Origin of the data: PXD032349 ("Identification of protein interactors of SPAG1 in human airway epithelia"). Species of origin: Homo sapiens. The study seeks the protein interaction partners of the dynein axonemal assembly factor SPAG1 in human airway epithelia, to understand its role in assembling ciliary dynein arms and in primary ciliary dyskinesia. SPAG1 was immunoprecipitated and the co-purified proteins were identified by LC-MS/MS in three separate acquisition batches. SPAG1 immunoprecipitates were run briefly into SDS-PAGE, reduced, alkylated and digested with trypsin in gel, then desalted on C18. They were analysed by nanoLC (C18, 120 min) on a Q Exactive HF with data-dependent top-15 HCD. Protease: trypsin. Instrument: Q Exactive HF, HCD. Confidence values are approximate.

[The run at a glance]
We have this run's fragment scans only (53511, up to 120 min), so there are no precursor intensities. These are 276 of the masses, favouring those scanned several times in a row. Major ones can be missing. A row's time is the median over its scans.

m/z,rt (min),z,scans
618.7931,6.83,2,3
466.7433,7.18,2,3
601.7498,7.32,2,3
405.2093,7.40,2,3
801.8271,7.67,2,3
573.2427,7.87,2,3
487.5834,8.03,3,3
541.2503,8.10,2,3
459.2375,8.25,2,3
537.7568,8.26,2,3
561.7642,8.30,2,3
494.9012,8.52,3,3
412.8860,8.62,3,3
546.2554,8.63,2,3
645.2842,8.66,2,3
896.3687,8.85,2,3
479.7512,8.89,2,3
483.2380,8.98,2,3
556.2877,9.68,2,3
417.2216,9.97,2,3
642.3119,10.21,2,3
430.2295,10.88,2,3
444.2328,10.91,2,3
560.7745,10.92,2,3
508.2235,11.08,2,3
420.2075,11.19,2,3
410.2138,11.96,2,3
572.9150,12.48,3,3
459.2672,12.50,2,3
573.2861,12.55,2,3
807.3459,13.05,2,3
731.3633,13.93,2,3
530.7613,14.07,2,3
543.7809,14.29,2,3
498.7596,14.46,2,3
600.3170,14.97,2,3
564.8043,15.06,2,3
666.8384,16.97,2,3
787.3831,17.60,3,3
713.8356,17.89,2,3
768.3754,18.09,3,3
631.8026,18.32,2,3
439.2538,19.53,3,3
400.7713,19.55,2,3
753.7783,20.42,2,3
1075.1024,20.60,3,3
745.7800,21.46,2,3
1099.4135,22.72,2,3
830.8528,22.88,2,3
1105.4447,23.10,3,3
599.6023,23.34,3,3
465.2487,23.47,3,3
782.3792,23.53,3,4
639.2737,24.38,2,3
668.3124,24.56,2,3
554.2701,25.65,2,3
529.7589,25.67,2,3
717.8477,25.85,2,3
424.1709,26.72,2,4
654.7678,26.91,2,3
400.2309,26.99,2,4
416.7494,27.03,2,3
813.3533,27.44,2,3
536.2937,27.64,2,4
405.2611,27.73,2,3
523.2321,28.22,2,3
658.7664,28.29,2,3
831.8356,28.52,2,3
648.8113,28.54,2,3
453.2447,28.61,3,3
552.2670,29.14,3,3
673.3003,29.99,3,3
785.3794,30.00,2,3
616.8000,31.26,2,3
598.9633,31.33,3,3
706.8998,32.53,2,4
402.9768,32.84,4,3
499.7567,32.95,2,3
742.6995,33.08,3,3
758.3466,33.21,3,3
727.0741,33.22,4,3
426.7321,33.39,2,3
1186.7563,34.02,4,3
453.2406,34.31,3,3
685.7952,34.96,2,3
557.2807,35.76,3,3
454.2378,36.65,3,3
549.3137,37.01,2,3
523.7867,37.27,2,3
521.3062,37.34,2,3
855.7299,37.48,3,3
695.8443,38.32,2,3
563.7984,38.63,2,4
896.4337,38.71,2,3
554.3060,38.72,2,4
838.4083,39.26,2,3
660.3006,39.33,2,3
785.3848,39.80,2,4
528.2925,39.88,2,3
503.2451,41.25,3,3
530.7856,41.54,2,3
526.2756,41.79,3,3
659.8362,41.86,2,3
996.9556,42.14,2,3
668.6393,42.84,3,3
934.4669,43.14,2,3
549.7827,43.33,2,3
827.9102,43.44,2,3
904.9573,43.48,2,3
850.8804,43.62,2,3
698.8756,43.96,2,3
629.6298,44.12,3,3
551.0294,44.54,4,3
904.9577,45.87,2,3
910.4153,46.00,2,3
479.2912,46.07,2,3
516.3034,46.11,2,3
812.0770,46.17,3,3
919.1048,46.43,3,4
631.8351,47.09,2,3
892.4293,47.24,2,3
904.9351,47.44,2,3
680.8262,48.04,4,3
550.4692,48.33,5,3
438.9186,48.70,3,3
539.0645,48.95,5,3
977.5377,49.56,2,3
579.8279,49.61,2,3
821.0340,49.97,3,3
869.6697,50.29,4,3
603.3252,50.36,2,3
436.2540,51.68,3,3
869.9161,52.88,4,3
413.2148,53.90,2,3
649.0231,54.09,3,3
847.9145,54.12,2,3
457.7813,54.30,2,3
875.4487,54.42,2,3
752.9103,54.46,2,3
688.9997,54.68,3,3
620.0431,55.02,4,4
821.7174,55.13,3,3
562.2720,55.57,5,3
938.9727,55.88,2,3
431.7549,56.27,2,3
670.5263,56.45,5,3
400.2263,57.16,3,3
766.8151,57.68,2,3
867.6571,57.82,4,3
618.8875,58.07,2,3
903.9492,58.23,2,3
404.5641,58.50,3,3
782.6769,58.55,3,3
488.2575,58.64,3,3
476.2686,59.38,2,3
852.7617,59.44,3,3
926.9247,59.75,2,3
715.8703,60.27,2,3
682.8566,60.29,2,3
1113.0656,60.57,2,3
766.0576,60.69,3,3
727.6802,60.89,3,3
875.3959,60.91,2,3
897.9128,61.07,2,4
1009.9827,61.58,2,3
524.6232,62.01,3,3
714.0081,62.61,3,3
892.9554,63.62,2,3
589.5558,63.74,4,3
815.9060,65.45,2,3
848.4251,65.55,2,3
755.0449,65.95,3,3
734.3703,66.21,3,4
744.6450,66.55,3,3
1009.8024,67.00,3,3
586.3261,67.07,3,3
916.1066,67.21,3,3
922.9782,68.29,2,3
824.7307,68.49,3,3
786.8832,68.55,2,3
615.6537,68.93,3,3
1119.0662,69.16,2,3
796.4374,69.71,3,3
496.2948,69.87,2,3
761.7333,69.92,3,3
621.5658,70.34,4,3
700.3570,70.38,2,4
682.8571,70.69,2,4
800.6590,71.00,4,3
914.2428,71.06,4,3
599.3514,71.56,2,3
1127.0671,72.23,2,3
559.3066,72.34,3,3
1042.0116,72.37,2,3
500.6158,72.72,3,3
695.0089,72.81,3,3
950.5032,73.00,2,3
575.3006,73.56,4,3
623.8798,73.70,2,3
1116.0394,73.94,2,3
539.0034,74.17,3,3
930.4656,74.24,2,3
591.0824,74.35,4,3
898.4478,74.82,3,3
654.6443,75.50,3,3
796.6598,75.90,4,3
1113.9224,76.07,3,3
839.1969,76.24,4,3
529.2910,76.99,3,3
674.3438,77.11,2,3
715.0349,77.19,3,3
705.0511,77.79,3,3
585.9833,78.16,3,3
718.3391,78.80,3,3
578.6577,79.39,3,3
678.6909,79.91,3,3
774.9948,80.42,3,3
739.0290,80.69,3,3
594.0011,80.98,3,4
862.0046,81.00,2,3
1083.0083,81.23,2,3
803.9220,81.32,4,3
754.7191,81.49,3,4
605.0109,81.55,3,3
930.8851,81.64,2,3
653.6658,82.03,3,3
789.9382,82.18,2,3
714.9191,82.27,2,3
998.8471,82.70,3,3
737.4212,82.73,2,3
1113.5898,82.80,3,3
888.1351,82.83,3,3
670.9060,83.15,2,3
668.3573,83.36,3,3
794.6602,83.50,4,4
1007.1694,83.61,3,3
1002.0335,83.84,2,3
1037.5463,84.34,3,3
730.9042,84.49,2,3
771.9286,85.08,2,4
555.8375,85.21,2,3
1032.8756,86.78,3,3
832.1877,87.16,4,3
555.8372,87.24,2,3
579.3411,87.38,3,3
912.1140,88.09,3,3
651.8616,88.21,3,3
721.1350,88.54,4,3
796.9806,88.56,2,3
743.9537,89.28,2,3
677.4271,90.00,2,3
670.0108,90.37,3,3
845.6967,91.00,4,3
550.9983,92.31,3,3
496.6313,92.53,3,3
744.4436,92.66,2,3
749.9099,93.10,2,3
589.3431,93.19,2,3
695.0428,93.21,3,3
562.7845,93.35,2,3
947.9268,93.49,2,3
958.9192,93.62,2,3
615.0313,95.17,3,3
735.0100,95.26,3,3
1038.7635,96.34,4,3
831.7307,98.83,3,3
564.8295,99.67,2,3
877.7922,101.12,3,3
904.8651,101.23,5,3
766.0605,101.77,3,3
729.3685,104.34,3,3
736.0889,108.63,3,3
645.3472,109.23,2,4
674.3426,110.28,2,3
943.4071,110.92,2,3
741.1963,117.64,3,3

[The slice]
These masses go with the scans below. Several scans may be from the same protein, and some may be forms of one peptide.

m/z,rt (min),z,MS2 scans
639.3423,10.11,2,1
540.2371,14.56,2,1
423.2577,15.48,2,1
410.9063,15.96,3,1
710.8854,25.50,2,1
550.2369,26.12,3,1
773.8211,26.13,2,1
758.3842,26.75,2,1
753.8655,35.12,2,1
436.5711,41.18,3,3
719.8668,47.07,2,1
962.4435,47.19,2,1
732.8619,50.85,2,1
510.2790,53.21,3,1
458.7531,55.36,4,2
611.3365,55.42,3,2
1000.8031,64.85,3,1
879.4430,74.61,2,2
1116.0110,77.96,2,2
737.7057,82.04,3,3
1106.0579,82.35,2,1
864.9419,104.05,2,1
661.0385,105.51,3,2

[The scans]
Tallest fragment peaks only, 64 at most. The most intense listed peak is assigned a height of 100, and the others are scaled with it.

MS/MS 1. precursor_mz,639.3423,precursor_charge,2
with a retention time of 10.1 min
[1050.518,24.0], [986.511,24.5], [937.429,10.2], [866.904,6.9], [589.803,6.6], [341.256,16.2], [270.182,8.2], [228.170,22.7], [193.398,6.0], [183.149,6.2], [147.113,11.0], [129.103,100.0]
Putative peptide: KVIKMESEEGK - probable
From: Isoform PML-2 of Protein PML (PML, P29590-8) (or a close relative)
Peak annotations:
147.11,y1+ +K
937.43,y8+
1050.52,y9+ +I
228.17,b2+ +KV
341.26,b3+ +I
129.10,y1-H2O+

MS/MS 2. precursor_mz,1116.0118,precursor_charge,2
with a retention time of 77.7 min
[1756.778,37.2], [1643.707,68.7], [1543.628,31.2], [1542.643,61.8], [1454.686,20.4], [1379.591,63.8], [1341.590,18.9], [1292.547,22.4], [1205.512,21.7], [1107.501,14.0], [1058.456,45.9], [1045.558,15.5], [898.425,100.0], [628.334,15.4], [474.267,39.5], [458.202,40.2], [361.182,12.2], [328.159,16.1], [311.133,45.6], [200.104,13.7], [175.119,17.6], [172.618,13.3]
Putative peptide: QAGAFLTYSSFC(cam)PPDDLADR - confident
From: Polyunsaturated fatty acid lipoxygenase ALOX15 (ALOX15, P16050)
Peak annotations:
175.12,y1+ +R
361.18,y3+ +AD
474.27,y4+ +L
898.43,y8+
1058.46,y9+ +C(cam)
1205.51,y10+ +F
1292.55,y11+ +S
1379.59,y12+ +S
1542.64,y13+ +Y
1643.71,y14+ +T
1756.78,y15+ +L
200.10,b2+ +QA
328.16,b4+ +GA
311.13,b4-NH3+
458.20,b5-NH3+
1107.50,p-NH3++

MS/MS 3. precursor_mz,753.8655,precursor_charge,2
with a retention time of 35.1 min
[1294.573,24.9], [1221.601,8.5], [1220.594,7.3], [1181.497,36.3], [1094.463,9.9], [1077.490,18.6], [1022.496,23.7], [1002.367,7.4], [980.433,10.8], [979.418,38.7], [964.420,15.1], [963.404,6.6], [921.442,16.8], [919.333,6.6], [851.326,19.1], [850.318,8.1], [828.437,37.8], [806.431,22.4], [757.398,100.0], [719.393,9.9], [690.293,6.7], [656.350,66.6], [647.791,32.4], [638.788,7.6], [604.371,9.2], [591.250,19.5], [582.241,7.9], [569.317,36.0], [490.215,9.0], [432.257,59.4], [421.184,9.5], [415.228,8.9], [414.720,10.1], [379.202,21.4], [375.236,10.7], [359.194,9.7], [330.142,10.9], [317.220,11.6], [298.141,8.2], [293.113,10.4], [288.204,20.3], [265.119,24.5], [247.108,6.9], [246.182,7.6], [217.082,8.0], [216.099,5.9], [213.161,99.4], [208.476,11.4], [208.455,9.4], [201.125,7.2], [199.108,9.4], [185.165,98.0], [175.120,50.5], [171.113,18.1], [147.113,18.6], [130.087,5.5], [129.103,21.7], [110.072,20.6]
Putative peptide: LVLSDC(triox)ATSHGSLR - probable
From: BPI fold-containing family B member 1 (BPIFB1, Q8TDL5)
Peak annotations:
175.12,y1+ +R
288.20,y2+ +L
375.24,y3+ +S
432.26,y4+ +G
569.32,y5+ +H
656.35,y6+ +S
757.40,y7+ +T
379.20,y7++
828.44,y8+ +A
414.72,y8++
490.22,y9++ +C(triox)
1094.46,y10+ +D
1181.50,y11+ +S
591.25,y11++
1294.57,y12+ +L
647.79,y12++
213.16,b2+ +LV
415.23,y4-NH3+
582.24,y11-H2O++
638.79,y12-H2O++
185.17,a2+
201.13,int(LS)
110.07,H immonium

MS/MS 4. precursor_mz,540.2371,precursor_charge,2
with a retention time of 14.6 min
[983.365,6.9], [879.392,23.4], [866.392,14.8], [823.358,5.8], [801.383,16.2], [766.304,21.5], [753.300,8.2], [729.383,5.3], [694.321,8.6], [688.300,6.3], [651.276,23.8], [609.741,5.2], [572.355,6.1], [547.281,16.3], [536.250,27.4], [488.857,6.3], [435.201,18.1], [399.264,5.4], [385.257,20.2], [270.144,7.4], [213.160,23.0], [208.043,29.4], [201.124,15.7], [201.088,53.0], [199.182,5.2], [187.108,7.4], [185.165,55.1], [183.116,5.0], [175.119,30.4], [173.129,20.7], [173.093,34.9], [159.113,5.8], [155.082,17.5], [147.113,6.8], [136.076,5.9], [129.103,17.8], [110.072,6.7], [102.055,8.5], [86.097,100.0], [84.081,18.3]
Putative peptide: AELDDTPM(diox)R - probable
From: Splicing factor, proline- and glutamine-rich (SFPQ, P23246)
Peak annotations:
175.12,y1+ +R
435.20,y3+ +PM(diox)
536.25,y4+ +T
651.28,y5+ +D
766.30,y6+ +D
879.39,y7+ +L
201.09,b2+ +AE
173.09,a2+
86.10,L/I immonium
102.06,E immonium

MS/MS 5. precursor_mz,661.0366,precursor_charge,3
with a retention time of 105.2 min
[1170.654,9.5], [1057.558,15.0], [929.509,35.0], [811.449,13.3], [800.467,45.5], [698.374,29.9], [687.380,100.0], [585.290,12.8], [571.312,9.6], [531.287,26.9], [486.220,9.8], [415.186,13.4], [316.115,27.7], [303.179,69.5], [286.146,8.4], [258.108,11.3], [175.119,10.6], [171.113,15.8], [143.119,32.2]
Putative peptide: AVDEAVILLQEIGVLDQR - confident
From: ATP-dependent RNA helicase DHX30 (DHX30, Q7L2E3)
Peak annotations:
175.12,y1+ +R
303.18,y2+ +Q
531.29,y4+ +LD
687.38,y6+ +GV
800.47,y7+ +I
929.51,y8+ +E
1057.56,y9+ +Q
1170.65,y10+ +L
171.11,b2+ +AV
415.19,b4+ +DE
486.22,b5+ +A
585.29,b6+ +V
698.37,b7+ +I
811.45,b8+ +L
143.12,a2+
258.11,int(QE)
316.12,int(DEA)

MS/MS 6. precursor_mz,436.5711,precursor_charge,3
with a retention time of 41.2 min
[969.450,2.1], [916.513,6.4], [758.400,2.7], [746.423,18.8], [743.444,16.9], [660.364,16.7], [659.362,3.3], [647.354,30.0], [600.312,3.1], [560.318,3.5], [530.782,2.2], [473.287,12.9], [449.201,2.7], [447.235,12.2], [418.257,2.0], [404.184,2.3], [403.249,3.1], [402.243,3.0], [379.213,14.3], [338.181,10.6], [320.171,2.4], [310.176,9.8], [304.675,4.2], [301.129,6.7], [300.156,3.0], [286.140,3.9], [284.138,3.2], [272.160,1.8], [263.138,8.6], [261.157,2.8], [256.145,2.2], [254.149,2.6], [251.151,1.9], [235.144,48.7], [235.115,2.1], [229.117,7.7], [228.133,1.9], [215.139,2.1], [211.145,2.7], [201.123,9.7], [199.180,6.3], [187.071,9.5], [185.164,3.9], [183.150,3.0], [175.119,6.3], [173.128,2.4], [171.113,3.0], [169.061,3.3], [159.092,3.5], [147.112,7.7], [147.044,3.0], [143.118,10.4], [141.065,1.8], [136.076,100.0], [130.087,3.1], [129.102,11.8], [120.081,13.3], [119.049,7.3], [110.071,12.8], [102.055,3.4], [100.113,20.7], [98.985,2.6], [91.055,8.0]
Putative peptide: YVEGIVSLHYK - confident
From: Polyunsaturated fatty acid lipoxygenase ALOX15 (ALOX15, P16050)
Peak annotations:
147.11,y1+ +K
310.18,y2+ +Y
447.24,y3+ +H
560.32,y4+ +L
647.35,y5+ +S
746.42,y6+ +V
263.14,b2+ +YV
449.20,b4+ +EG
129.10,y1-H2O+
130.09,y1-NH3+
235.14,a2+
143.12,int(GI-CO)
169.06,int(EG-H2O)
171.11,int(GI)
173.13,int(SL-CO)
187.07,int(EG)
201.12,int(SL)
229.12,int(VE)
251.15,int(LH)
286.14,int(VEG)
300.16,int(EGI)
301.13,int(HY)
320.17,int(SLH-H2O)
338.18,int(SLH)
102.06,E immonium
110.07,H immonium
136.08,Y immonium

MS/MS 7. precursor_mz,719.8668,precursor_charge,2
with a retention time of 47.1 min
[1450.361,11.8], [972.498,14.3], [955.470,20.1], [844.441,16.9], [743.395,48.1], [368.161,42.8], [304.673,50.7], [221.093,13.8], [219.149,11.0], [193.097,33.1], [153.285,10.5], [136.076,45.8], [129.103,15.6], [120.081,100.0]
Putative peptide: GYFVQTPEELQK - probable
From: 2-hydroxyacyl-CoA lyase 1 (HACL1, Q9UJ83)
Peak annotations:
743.40,y6+
844.44,y7+ +T
972.50,y8+ +Q
221.09,b2+ +GY
368.16,b3+ +F
129.10,y1-H2O+
955.47,y8-NH3+
193.10,a2+
120.08,F immonium
136.08,Y immonium

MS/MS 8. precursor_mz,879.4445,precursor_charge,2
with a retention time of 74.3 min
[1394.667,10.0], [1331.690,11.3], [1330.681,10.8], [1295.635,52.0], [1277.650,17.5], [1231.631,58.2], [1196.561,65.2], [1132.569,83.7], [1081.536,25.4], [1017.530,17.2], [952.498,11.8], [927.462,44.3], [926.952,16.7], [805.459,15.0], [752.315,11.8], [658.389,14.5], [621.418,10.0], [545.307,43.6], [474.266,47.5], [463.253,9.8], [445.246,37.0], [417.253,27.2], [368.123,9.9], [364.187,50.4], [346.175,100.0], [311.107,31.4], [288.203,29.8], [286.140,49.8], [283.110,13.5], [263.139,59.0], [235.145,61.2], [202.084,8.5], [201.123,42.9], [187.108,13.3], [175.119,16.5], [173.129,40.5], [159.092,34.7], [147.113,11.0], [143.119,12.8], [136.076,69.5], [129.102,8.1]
Putative peptide: VYTVVDEM(ox)FLAGEIR - confident
From: AP-2 complex subunit sigma (AP2S1, P53680)
Peak annotations:
175.12,y1+ +R
288.20,y2+ +I
474.27,y4+ +GE
545.31,y5+ +A
658.39,y6+ +L
805.46,y7+ +F
952.50,y8+ +M(ox)
1081.54,y9+ +E
1196.56,y10+ +D
1295.64,y11+ +V
263.14,b2+ +VY
364.19,b3+ +T
463.25,b4+ +V
1132.57,y10-CH4SO+
1231.63,y11-CH4SO+
346.18,b3-H2O+
445.25,b4-H2O+
1277.65,b12-CH4SO+
235.15,a2+
173.13,int(TV-CO)
201.12,int(TV)
136.08,Y immonium

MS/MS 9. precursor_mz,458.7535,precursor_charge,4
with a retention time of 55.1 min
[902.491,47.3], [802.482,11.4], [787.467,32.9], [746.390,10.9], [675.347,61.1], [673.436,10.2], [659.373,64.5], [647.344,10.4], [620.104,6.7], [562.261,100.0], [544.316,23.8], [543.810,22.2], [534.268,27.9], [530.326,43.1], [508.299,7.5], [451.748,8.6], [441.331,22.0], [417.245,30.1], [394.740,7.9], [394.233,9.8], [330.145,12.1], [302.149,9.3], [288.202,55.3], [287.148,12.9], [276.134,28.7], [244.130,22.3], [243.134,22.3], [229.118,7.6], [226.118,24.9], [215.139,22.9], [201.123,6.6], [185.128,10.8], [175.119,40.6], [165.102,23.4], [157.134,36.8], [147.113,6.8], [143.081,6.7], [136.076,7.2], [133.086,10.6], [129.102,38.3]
Putative peptide: FREELAALDKEIEIR - confident
From: Polyunsaturated fatty acid lipoxygenase ALOX15 (ALOX15, P16050)
Peak annotations:
175.12,y1+ +R
288.20,y2+ +I
417.25,y3+ +E
530.33,y4+ +I
659.37,y5+ +E
787.47,y6+ +K
394.23,y6++
902.49,y7+ +D
451.75,y7++
508.30,y8++ +L
543.81,y9++ +A
562.26,b4+
675.35,b5+ +L
746.39,b6+ +A
287.15,b2-NH3+
534.27,a4+
143.08,int(AA)
157.13,int(LA-CO)
185.13,int(LA)
201.12,int(LD-CO)
215.14,int(EL-CO)
229.12,int(LD)
243.13,int(EL)
244.13,int(DK)
544.32,y9++ iso1

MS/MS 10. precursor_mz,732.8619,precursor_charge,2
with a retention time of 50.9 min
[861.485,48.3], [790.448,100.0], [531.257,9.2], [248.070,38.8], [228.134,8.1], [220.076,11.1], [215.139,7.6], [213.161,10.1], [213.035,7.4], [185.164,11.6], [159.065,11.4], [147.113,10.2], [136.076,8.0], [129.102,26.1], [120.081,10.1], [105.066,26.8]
Putative peptide: SC(cam)ENLAPFNTALK - probable
From: Aminoacyl tRNA synthase complex-interacting multifunctional protein 2 (AIMP2, Q13155)
Peak annotations:
147.11,y1+ +K
790.45,y7+
861.49,y8+ +A
248.07,b2+ +SC(cam)
129.10,y1-H2O+
220.08,a2+
228.13,int(NL)
531.26,int(PFNTA)
120.08,F immonium

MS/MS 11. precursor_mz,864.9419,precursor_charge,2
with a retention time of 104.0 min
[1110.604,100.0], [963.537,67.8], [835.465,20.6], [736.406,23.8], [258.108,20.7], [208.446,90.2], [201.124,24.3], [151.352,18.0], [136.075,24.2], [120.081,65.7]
Putative peptide: QEFDVFGAVPFFAVR - probable
From: BMP-2-inducible protein kinase (BMP2K, Q9NSY1)
Peak annotations:
736.41,y6+
963.54,y9+ +GAV
1110.60,y10+ +F
258.11,b2+ +QE
120.08,F immonium

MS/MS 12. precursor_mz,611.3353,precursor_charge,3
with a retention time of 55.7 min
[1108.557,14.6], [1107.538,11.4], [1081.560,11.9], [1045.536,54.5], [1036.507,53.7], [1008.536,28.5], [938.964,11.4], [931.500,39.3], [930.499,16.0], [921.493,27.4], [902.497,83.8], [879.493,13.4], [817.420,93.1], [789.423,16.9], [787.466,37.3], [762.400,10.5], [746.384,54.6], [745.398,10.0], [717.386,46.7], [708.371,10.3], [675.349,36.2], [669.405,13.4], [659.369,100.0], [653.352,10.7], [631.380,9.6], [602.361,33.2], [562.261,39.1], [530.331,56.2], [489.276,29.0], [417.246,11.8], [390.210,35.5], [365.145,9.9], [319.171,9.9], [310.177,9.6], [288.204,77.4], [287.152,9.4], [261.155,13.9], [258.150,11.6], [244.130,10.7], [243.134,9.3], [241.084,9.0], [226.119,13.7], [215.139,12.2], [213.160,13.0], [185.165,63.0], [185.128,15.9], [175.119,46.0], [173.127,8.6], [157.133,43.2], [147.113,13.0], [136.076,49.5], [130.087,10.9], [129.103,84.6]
The same neutral mass as scan 9, in a different charge state. Recurring here: scan 9's b6+, y1+, y2+, y3+, y4+, y5+, y6+ and y7+.
Putative peptide: FREELAALDKEIEIR - confident
From: Polyunsaturated fatty acid lipoxygenase ALOX15 (ALOX15, P16050)
Peak annotations:
175.12,y1+ +R
288.20,y2+ +I
417.25,y3+ +E
530.33,y4+ +I
659.37,y5+ +E
787.47,y6+ +K
902.50,y7+ +D
562.26,b4+
675.35,b5+ +L
746.38,b6+ +A
817.42,b7+ +A
930.50,b8+ +L
1045.54,b9+ +D
708.37,b12++ +KEI
287.15,b2-NH3+
789.42,a7+
157.13,int(LA-CO)
185.13,int(LA)
215.14,int(EL-CO)
243.13,int(EL)
244.13,int(DK)

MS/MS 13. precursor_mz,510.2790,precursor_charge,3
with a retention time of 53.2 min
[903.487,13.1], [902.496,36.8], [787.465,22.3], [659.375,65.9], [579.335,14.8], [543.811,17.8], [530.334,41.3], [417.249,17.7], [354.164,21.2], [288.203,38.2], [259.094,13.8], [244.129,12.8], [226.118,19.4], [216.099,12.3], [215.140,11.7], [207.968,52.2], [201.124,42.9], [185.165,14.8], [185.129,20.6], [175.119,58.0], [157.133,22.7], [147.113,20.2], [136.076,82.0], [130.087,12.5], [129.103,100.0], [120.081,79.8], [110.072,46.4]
Compared with scan 12, the neutral mass is about 303.17 Da lighter. The peaks in common include scan 12's y1+, y2+, y3+, y4+, y5+, y6+ and y7+. Moved by the same mass: scan 12's b4+ to 259.09 (b2+ here).
Putative peptide: EELAALDKEIEIR - confident
From: Polyunsaturated fatty acid lipoxygenase ALOX15 (ALOX15, P16050)
Peak annotations:
175.12,y1+ +R
288.20,y2+ +I
417.25,y3+ +E
530.33,y4+ +I
659.38,y5+ +E
787.47,y6+ +K
902.50,y7+ +D
543.81,y9++ +AL
579.34,y10++ +A
259.09,b2+ +EE
354.16,b3-H2O+

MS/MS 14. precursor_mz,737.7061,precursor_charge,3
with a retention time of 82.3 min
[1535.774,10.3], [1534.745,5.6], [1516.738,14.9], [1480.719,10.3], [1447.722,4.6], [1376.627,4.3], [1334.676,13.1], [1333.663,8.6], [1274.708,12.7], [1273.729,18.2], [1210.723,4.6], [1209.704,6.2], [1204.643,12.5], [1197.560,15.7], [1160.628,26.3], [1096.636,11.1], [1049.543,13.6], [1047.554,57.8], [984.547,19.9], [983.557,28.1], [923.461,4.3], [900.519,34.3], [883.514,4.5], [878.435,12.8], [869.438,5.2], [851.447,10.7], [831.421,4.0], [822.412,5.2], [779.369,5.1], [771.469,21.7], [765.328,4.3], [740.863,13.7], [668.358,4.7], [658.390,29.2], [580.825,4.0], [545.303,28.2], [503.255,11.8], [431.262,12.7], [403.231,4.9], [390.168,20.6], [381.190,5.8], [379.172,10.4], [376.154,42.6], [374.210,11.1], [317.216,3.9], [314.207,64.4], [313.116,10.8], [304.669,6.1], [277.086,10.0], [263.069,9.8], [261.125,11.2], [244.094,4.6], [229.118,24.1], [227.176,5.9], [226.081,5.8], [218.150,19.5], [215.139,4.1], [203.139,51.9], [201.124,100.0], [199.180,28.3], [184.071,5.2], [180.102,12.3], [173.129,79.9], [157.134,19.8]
Putative peptide: LDM(ox)PYEYLRPSVVENSVAI - probable
From: Polyunsaturated fatty acid lipoxygenase ALOX15 (ALOX15, P16050)
Peak annotations:
203.14,y2+ +AI
229.12,b2+ +LD
376.15,b3+ +M(ox)
1197.56,b9+
1480.72,b12+ +PSV
740.86,b12++
201.12,a2+
390.17,int(PYE)
822.41,int(PYEYLR)
Likely co-fragmented peptide: TVLIM(ox)ELINNVAK, charge 2, m/z 737.42; its peaks: y2+ 218.15, b3+ 314.21, y3+ 317.22, y4+ 431.26, y5+ 545.30, y6+ 658.39, y7+ 771.47, y8+ 900.52, y9+ 1047.55, y10+ 1160.63

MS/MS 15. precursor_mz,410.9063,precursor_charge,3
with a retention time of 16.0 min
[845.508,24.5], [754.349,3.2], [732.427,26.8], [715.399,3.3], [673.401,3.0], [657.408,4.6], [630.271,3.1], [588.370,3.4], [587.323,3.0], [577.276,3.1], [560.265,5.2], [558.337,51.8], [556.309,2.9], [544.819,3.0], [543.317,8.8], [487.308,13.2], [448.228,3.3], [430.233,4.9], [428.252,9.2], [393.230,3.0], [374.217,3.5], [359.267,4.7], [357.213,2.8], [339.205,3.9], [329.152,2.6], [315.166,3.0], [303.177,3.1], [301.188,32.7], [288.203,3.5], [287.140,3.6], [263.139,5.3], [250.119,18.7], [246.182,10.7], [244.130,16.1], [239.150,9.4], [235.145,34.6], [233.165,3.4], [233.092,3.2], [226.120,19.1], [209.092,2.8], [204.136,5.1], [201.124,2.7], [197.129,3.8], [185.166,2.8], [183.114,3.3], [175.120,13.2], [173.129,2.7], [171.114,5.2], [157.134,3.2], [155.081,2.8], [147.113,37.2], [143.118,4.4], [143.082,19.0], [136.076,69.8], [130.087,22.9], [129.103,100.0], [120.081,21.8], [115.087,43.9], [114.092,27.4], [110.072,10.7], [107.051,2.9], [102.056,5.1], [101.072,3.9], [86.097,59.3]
Putative peptide: AADKLGSTQIVK - confident
From: BPI fold-containing family B member 1 (BPIFB1, Q8TDL5)
Peak annotations:
147.11,y1+ +K
246.18,y2+ +V
359.27,y3+ +I
588.37,y5+ +TQ
732.43,y7+ +GS
845.51,y8+ +L
487.31,y9++ +K
544.82,y10++ +D
143.08,b2+ +AA
556.31,b6+
129.10,y1-H2O+
130.09,y1-NH3+
715.40,y7-NH3+
115.09,a2+
315.17,int(ADK)
357.21,int(DKL)
428.25,int(ADKL)
430.23,int(STQI)
86.10,L/I immonium
101.07,Q immonium

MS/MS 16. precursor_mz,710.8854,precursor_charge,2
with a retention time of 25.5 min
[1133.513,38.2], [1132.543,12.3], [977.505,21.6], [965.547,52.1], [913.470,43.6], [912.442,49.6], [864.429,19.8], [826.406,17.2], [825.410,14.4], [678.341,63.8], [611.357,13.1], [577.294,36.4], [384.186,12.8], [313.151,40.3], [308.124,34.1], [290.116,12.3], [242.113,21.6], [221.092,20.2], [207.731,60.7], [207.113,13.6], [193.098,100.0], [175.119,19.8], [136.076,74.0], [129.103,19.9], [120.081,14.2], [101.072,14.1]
Putative peptide: none found

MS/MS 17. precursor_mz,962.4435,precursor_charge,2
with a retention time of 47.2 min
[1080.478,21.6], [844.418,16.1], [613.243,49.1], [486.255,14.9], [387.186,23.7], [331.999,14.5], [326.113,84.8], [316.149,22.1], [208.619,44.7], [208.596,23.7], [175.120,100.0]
Putative peptide: TDVAVKDDPELQTWC(triox)R - possible
From: Polyunsaturated fatty acid lipoxygenase ALOX15 (ALOX15, P16050), if the peptide is right
Peak annotations:
175.12,y1+ +R
326.11,y2+ +C(triox)
613.24,y4+ +TW
1080.48,y8+
316.15,b3+ +TDV
387.19,b4+ +A
486.26,b5+ +V
844.42,b8+ +KDD

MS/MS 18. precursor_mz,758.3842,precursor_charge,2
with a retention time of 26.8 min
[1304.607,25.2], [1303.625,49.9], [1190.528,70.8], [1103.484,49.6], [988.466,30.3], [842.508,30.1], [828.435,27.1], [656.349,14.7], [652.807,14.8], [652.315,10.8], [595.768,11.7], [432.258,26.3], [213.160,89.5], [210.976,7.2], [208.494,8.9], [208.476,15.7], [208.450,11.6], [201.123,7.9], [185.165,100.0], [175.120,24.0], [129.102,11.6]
Compared with scan 3, this peptide measures about 9.04 Da heavier. Recurring here: scan 3's b2+, y1+, y4+, y6+ and y8+. Moved by the same mass, divided by the ion's charge: scan 3's y10+ to 1103.48, y11+ to 1190.53, y11++ to 595.77, y12++ to 652.32.
Putative peptide: LVLSDC(cam)ATSHGSLR - confident
From: BPI fold-containing family B member 1 (BPIFB1, Q8TDL5)
Peak annotations:
175.12,y1+ +R
432.26,y4+ +GSL
656.35,y6+ +SH
828.44,y8+ +AT
988.47,y9+ +C(cam)
1103.48,y10+ +D
1190.53,y11+ +S
595.77,y11++
652.32,y12++ +L
213.16,b2+ +LV
185.17,a2+
201.12,int(LS)

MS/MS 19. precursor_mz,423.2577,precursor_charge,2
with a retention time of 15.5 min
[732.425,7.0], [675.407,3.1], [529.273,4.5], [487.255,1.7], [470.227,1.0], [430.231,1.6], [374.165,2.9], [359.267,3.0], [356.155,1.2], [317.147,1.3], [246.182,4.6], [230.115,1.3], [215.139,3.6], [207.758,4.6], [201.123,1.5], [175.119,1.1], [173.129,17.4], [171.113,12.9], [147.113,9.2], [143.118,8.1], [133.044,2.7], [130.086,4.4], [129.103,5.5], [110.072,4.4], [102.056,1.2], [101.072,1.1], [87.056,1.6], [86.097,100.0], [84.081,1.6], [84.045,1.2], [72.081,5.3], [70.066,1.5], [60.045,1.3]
Against scan 15, this peptide measures about 385.20 Da lighter. Recurring here: scan 15's y1+, y2+, y3+ and y7+. Shifted by that mass: scan 15's b6+ to 171.11 (b2+ here).
Putative peptide: LGSTQIVK - confident
From: BPI fold-containing family B member 1 (BPIFB1, Q8TDL5)
Peak annotations:
147.11,y1+ +K
246.18,y2+ +V
359.27,y3+ +I
675.41,y6+ +STQ
732.43,y7+ +G
171.11,b2+ +LG
487.26,b5+ +STQ
129.10,y1-H2O+
130.09,y1-NH3+
470.23,b5-NH3+
143.12,a2+
230.12,int(TQ)
317.15,int(STQ)
374.17,int(GSTQ)
430.23,int(STQI)
60.05,S immonium
72.08,V immonium
84.05,Q-NH3 immonium
84.08,K-NH3 immonium
86.10,L/I immonium
101.07,Q immonium

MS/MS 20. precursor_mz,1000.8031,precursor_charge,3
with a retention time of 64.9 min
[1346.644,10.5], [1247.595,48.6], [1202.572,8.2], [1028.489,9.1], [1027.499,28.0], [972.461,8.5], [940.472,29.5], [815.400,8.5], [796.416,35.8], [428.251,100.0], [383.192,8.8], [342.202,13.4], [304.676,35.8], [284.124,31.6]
Putative peptide: LIDLEDSADVGDQPGEVGYSGSPAEAPPSK - probable
From: RalBP1-associated Eps domain-containing protein 1 (REPS1, Q96D71)
Peak annotations:
428.25,y4+
796.42,y8+
940.47,y10+ +GS
1027.50,y11+ +S
1247.60,y13+ +GY
1346.64,y14+ +V
815.40,y17++ +PGE
342.20,b3+ +LID
972.46,b9+
284.12,int(PGE)
383.19,int(PGEV)

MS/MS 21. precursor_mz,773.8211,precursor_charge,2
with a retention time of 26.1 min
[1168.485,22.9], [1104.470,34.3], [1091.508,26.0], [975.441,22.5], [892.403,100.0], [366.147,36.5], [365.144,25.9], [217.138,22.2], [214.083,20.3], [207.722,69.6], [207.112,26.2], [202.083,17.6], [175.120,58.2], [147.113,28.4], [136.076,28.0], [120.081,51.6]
Putative peptide: GSSFEM(ox)TDDDSAIR - possible
From: ATP-dependent RNA helicase DHX30 (DHX30, Q7L2E3), if the peptide is right
Peak annotations:
175.12,y1+ +R
892.40,y8+
1168.49,y10+ +EM(ox)
975.44,y9-CH4SO+
214.08,b3-H2O+
120.08,F immonium

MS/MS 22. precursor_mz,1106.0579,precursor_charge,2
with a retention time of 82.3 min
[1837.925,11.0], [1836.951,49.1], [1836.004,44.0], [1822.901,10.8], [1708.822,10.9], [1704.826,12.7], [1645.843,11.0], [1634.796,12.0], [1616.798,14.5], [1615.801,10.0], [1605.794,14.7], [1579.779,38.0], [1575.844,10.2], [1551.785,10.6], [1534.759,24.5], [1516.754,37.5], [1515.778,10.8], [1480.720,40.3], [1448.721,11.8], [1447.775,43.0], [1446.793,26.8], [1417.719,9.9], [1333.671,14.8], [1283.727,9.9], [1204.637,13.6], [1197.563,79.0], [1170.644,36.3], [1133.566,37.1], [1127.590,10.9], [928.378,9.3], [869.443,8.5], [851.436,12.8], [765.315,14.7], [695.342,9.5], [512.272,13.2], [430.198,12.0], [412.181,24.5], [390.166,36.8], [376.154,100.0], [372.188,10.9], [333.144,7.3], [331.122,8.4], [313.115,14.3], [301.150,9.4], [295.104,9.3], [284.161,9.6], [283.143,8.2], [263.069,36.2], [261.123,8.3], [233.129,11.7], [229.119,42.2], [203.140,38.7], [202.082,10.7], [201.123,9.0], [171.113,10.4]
The same neutral mass as scan 14, at another charge and at about the same time. Shared peaks include scan 14's b2+, b3+, b9+, b12+ and y2+.
Putative peptide: LDM(ox)PYEYLRPSVVENSVAI - confident
From: Polyunsaturated fatty acid lipoxygenase ALOX15 (ALOX15, P16050)
Peak annotations:
203.14,y2+ +AI
1170.64,y11+
1283.73,y12+ +L
1446.79,y13+ +Y
1575.84,y14+ +E
229.12,b2+ +LD
376.15,b3+ +M(ox)
765.32,b6+ +PYE
928.38,b7+ +Y
1197.56,b9+ +LR
1480.72,b12+ +PSV
1579.78,b13+ +V
1708.82,b14+ +E
1822.90,b15+ +N
1133.57,b9-CH4SO+
1515.78,b13-CH4SO+
201.12,a2+
1551.79,a13+
171.11,int(VA)
202.08,int(NS)
233.13,int(PY-CO)
261.12,int(PY)
263.07,int(DM(ox))
283.14,int(NSV-H2O)
284.16,int(PSV)
301.15,int(NSV)
372.19,int(NSVA)
390.17,int(PYE)
512.27,int(PSVVE)

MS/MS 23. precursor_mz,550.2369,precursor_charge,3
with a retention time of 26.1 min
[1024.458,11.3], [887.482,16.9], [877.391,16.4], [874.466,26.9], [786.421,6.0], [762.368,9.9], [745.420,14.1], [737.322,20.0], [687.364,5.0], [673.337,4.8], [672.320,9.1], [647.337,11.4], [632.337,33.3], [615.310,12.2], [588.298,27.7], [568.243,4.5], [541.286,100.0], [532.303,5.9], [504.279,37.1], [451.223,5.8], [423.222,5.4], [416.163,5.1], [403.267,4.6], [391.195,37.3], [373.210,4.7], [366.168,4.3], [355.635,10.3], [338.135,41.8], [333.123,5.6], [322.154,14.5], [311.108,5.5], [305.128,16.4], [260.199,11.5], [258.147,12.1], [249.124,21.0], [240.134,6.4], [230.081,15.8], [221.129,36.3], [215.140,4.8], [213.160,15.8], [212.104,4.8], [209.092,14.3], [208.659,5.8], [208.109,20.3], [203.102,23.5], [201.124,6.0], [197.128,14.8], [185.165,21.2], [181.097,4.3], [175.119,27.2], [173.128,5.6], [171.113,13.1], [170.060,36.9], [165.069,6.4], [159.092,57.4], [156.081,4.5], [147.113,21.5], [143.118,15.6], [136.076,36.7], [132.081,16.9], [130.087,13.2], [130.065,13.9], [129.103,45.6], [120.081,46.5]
Putative peptide: WYM(ox)QFDDDEKQK - confident
From: AP-2 complex subunit sigma (AP2S1, P53680)
Peak annotations:
147.11,y1+ +K
403.27,y3+ +KQ
647.34,y5+ +DE
762.37,y6+ +D
877.39,y7+ +D
1024.46,y8+ +F
129.10,y1-H2O+
130.09,y1-NH3+
258.15,y2-NH3+
568.24,y9-NH3++
322.15,a2+
120.08,F immonium
136.08,Y immonium
159.09,W immonium
Likely co-fragmented peptide: QPELQISER, charge 2, m/z 550.29; its peaks: y1+ 175.12, y3+ 391.20, y4+ 504.28, y5+ 632.34, y6+ 745.42, y7+ 874.47

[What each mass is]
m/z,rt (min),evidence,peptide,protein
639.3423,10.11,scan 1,KVIKMESEEGK,PML (or a close relative)
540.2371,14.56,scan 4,AELDDTPM(diox)R,SFPQ
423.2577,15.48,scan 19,LGSTQIVK,BPIFB1
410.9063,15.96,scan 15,AADKLGSTQIVK,BPIFB1
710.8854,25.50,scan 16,no label,-
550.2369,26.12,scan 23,WYM(ox)QFDDDEKQK,AP2S1
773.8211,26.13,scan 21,GSSFEM(ox)TDDDSAIR (uncertain),"DHX30, if the peptide is right"
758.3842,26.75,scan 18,LVLSDC(cam)ATSHGSLR,BPIFB1
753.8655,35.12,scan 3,LVLSDC(triox)ATSHGSLR,BPIFB1
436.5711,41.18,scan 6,YVEGIVSLHYK,ALOX15
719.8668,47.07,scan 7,GYFVQTPEELQK,HACL1
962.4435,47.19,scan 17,TDVAVKDDPELQTWC(triox)R (only a guess),"ALOX15, if the peptide is right"
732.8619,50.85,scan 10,SC(cam)ENLAPFNTALK,AIMP2
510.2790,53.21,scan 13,EELAALDKEIEIR,ALOX15
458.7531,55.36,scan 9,FREELAALDKEIEIR,ALOX15
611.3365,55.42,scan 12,FREELAALDKEIEIR,ALOX15
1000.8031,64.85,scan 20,LIDLEDSADVGDQPGEVGYSGSPAEAPPSK,REPS1
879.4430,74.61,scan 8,VYTVVDEM(ox)FLAGEIR,AP2S1
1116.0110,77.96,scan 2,QAGAFLTYSSFC(cam)PPDDLADR,ALOX15
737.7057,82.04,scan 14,LDM(ox)PYEYLRPSVVENSVAI,ALOX15
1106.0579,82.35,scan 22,LDM(ox)PYEYLRPSVVENSVAI,ALOX15
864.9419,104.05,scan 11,QEFDVFGAVPFFAVR,BMP2K
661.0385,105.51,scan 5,AVDEAVILLQEIGVLDQR,DHX30

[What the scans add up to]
- Scans 2, 6, 9, 12, 13, 14 and 22: 5 peptides of Polyunsaturated fatty acid lipoxygenase ALOX15 (ALOX15, P16050). These scans cover residues 431-450, 474-484, 626-640 and 644-662 of its 662 residues. Scan 17 may belong here too.
- Scans 3, 15, 18 and 19: 3 peptides of BPI fold-containing family B member 1 (BPIFB1, Q8TDL5). These scans cover residues 153-166 and 328-339 of its 484 residues.
- Scans 8 and 23: 2 peptides of AP-2 complex subunit sigma (AP2S1, P53680). These scans cover residues 19-30 and 110-124 of its 142 residues.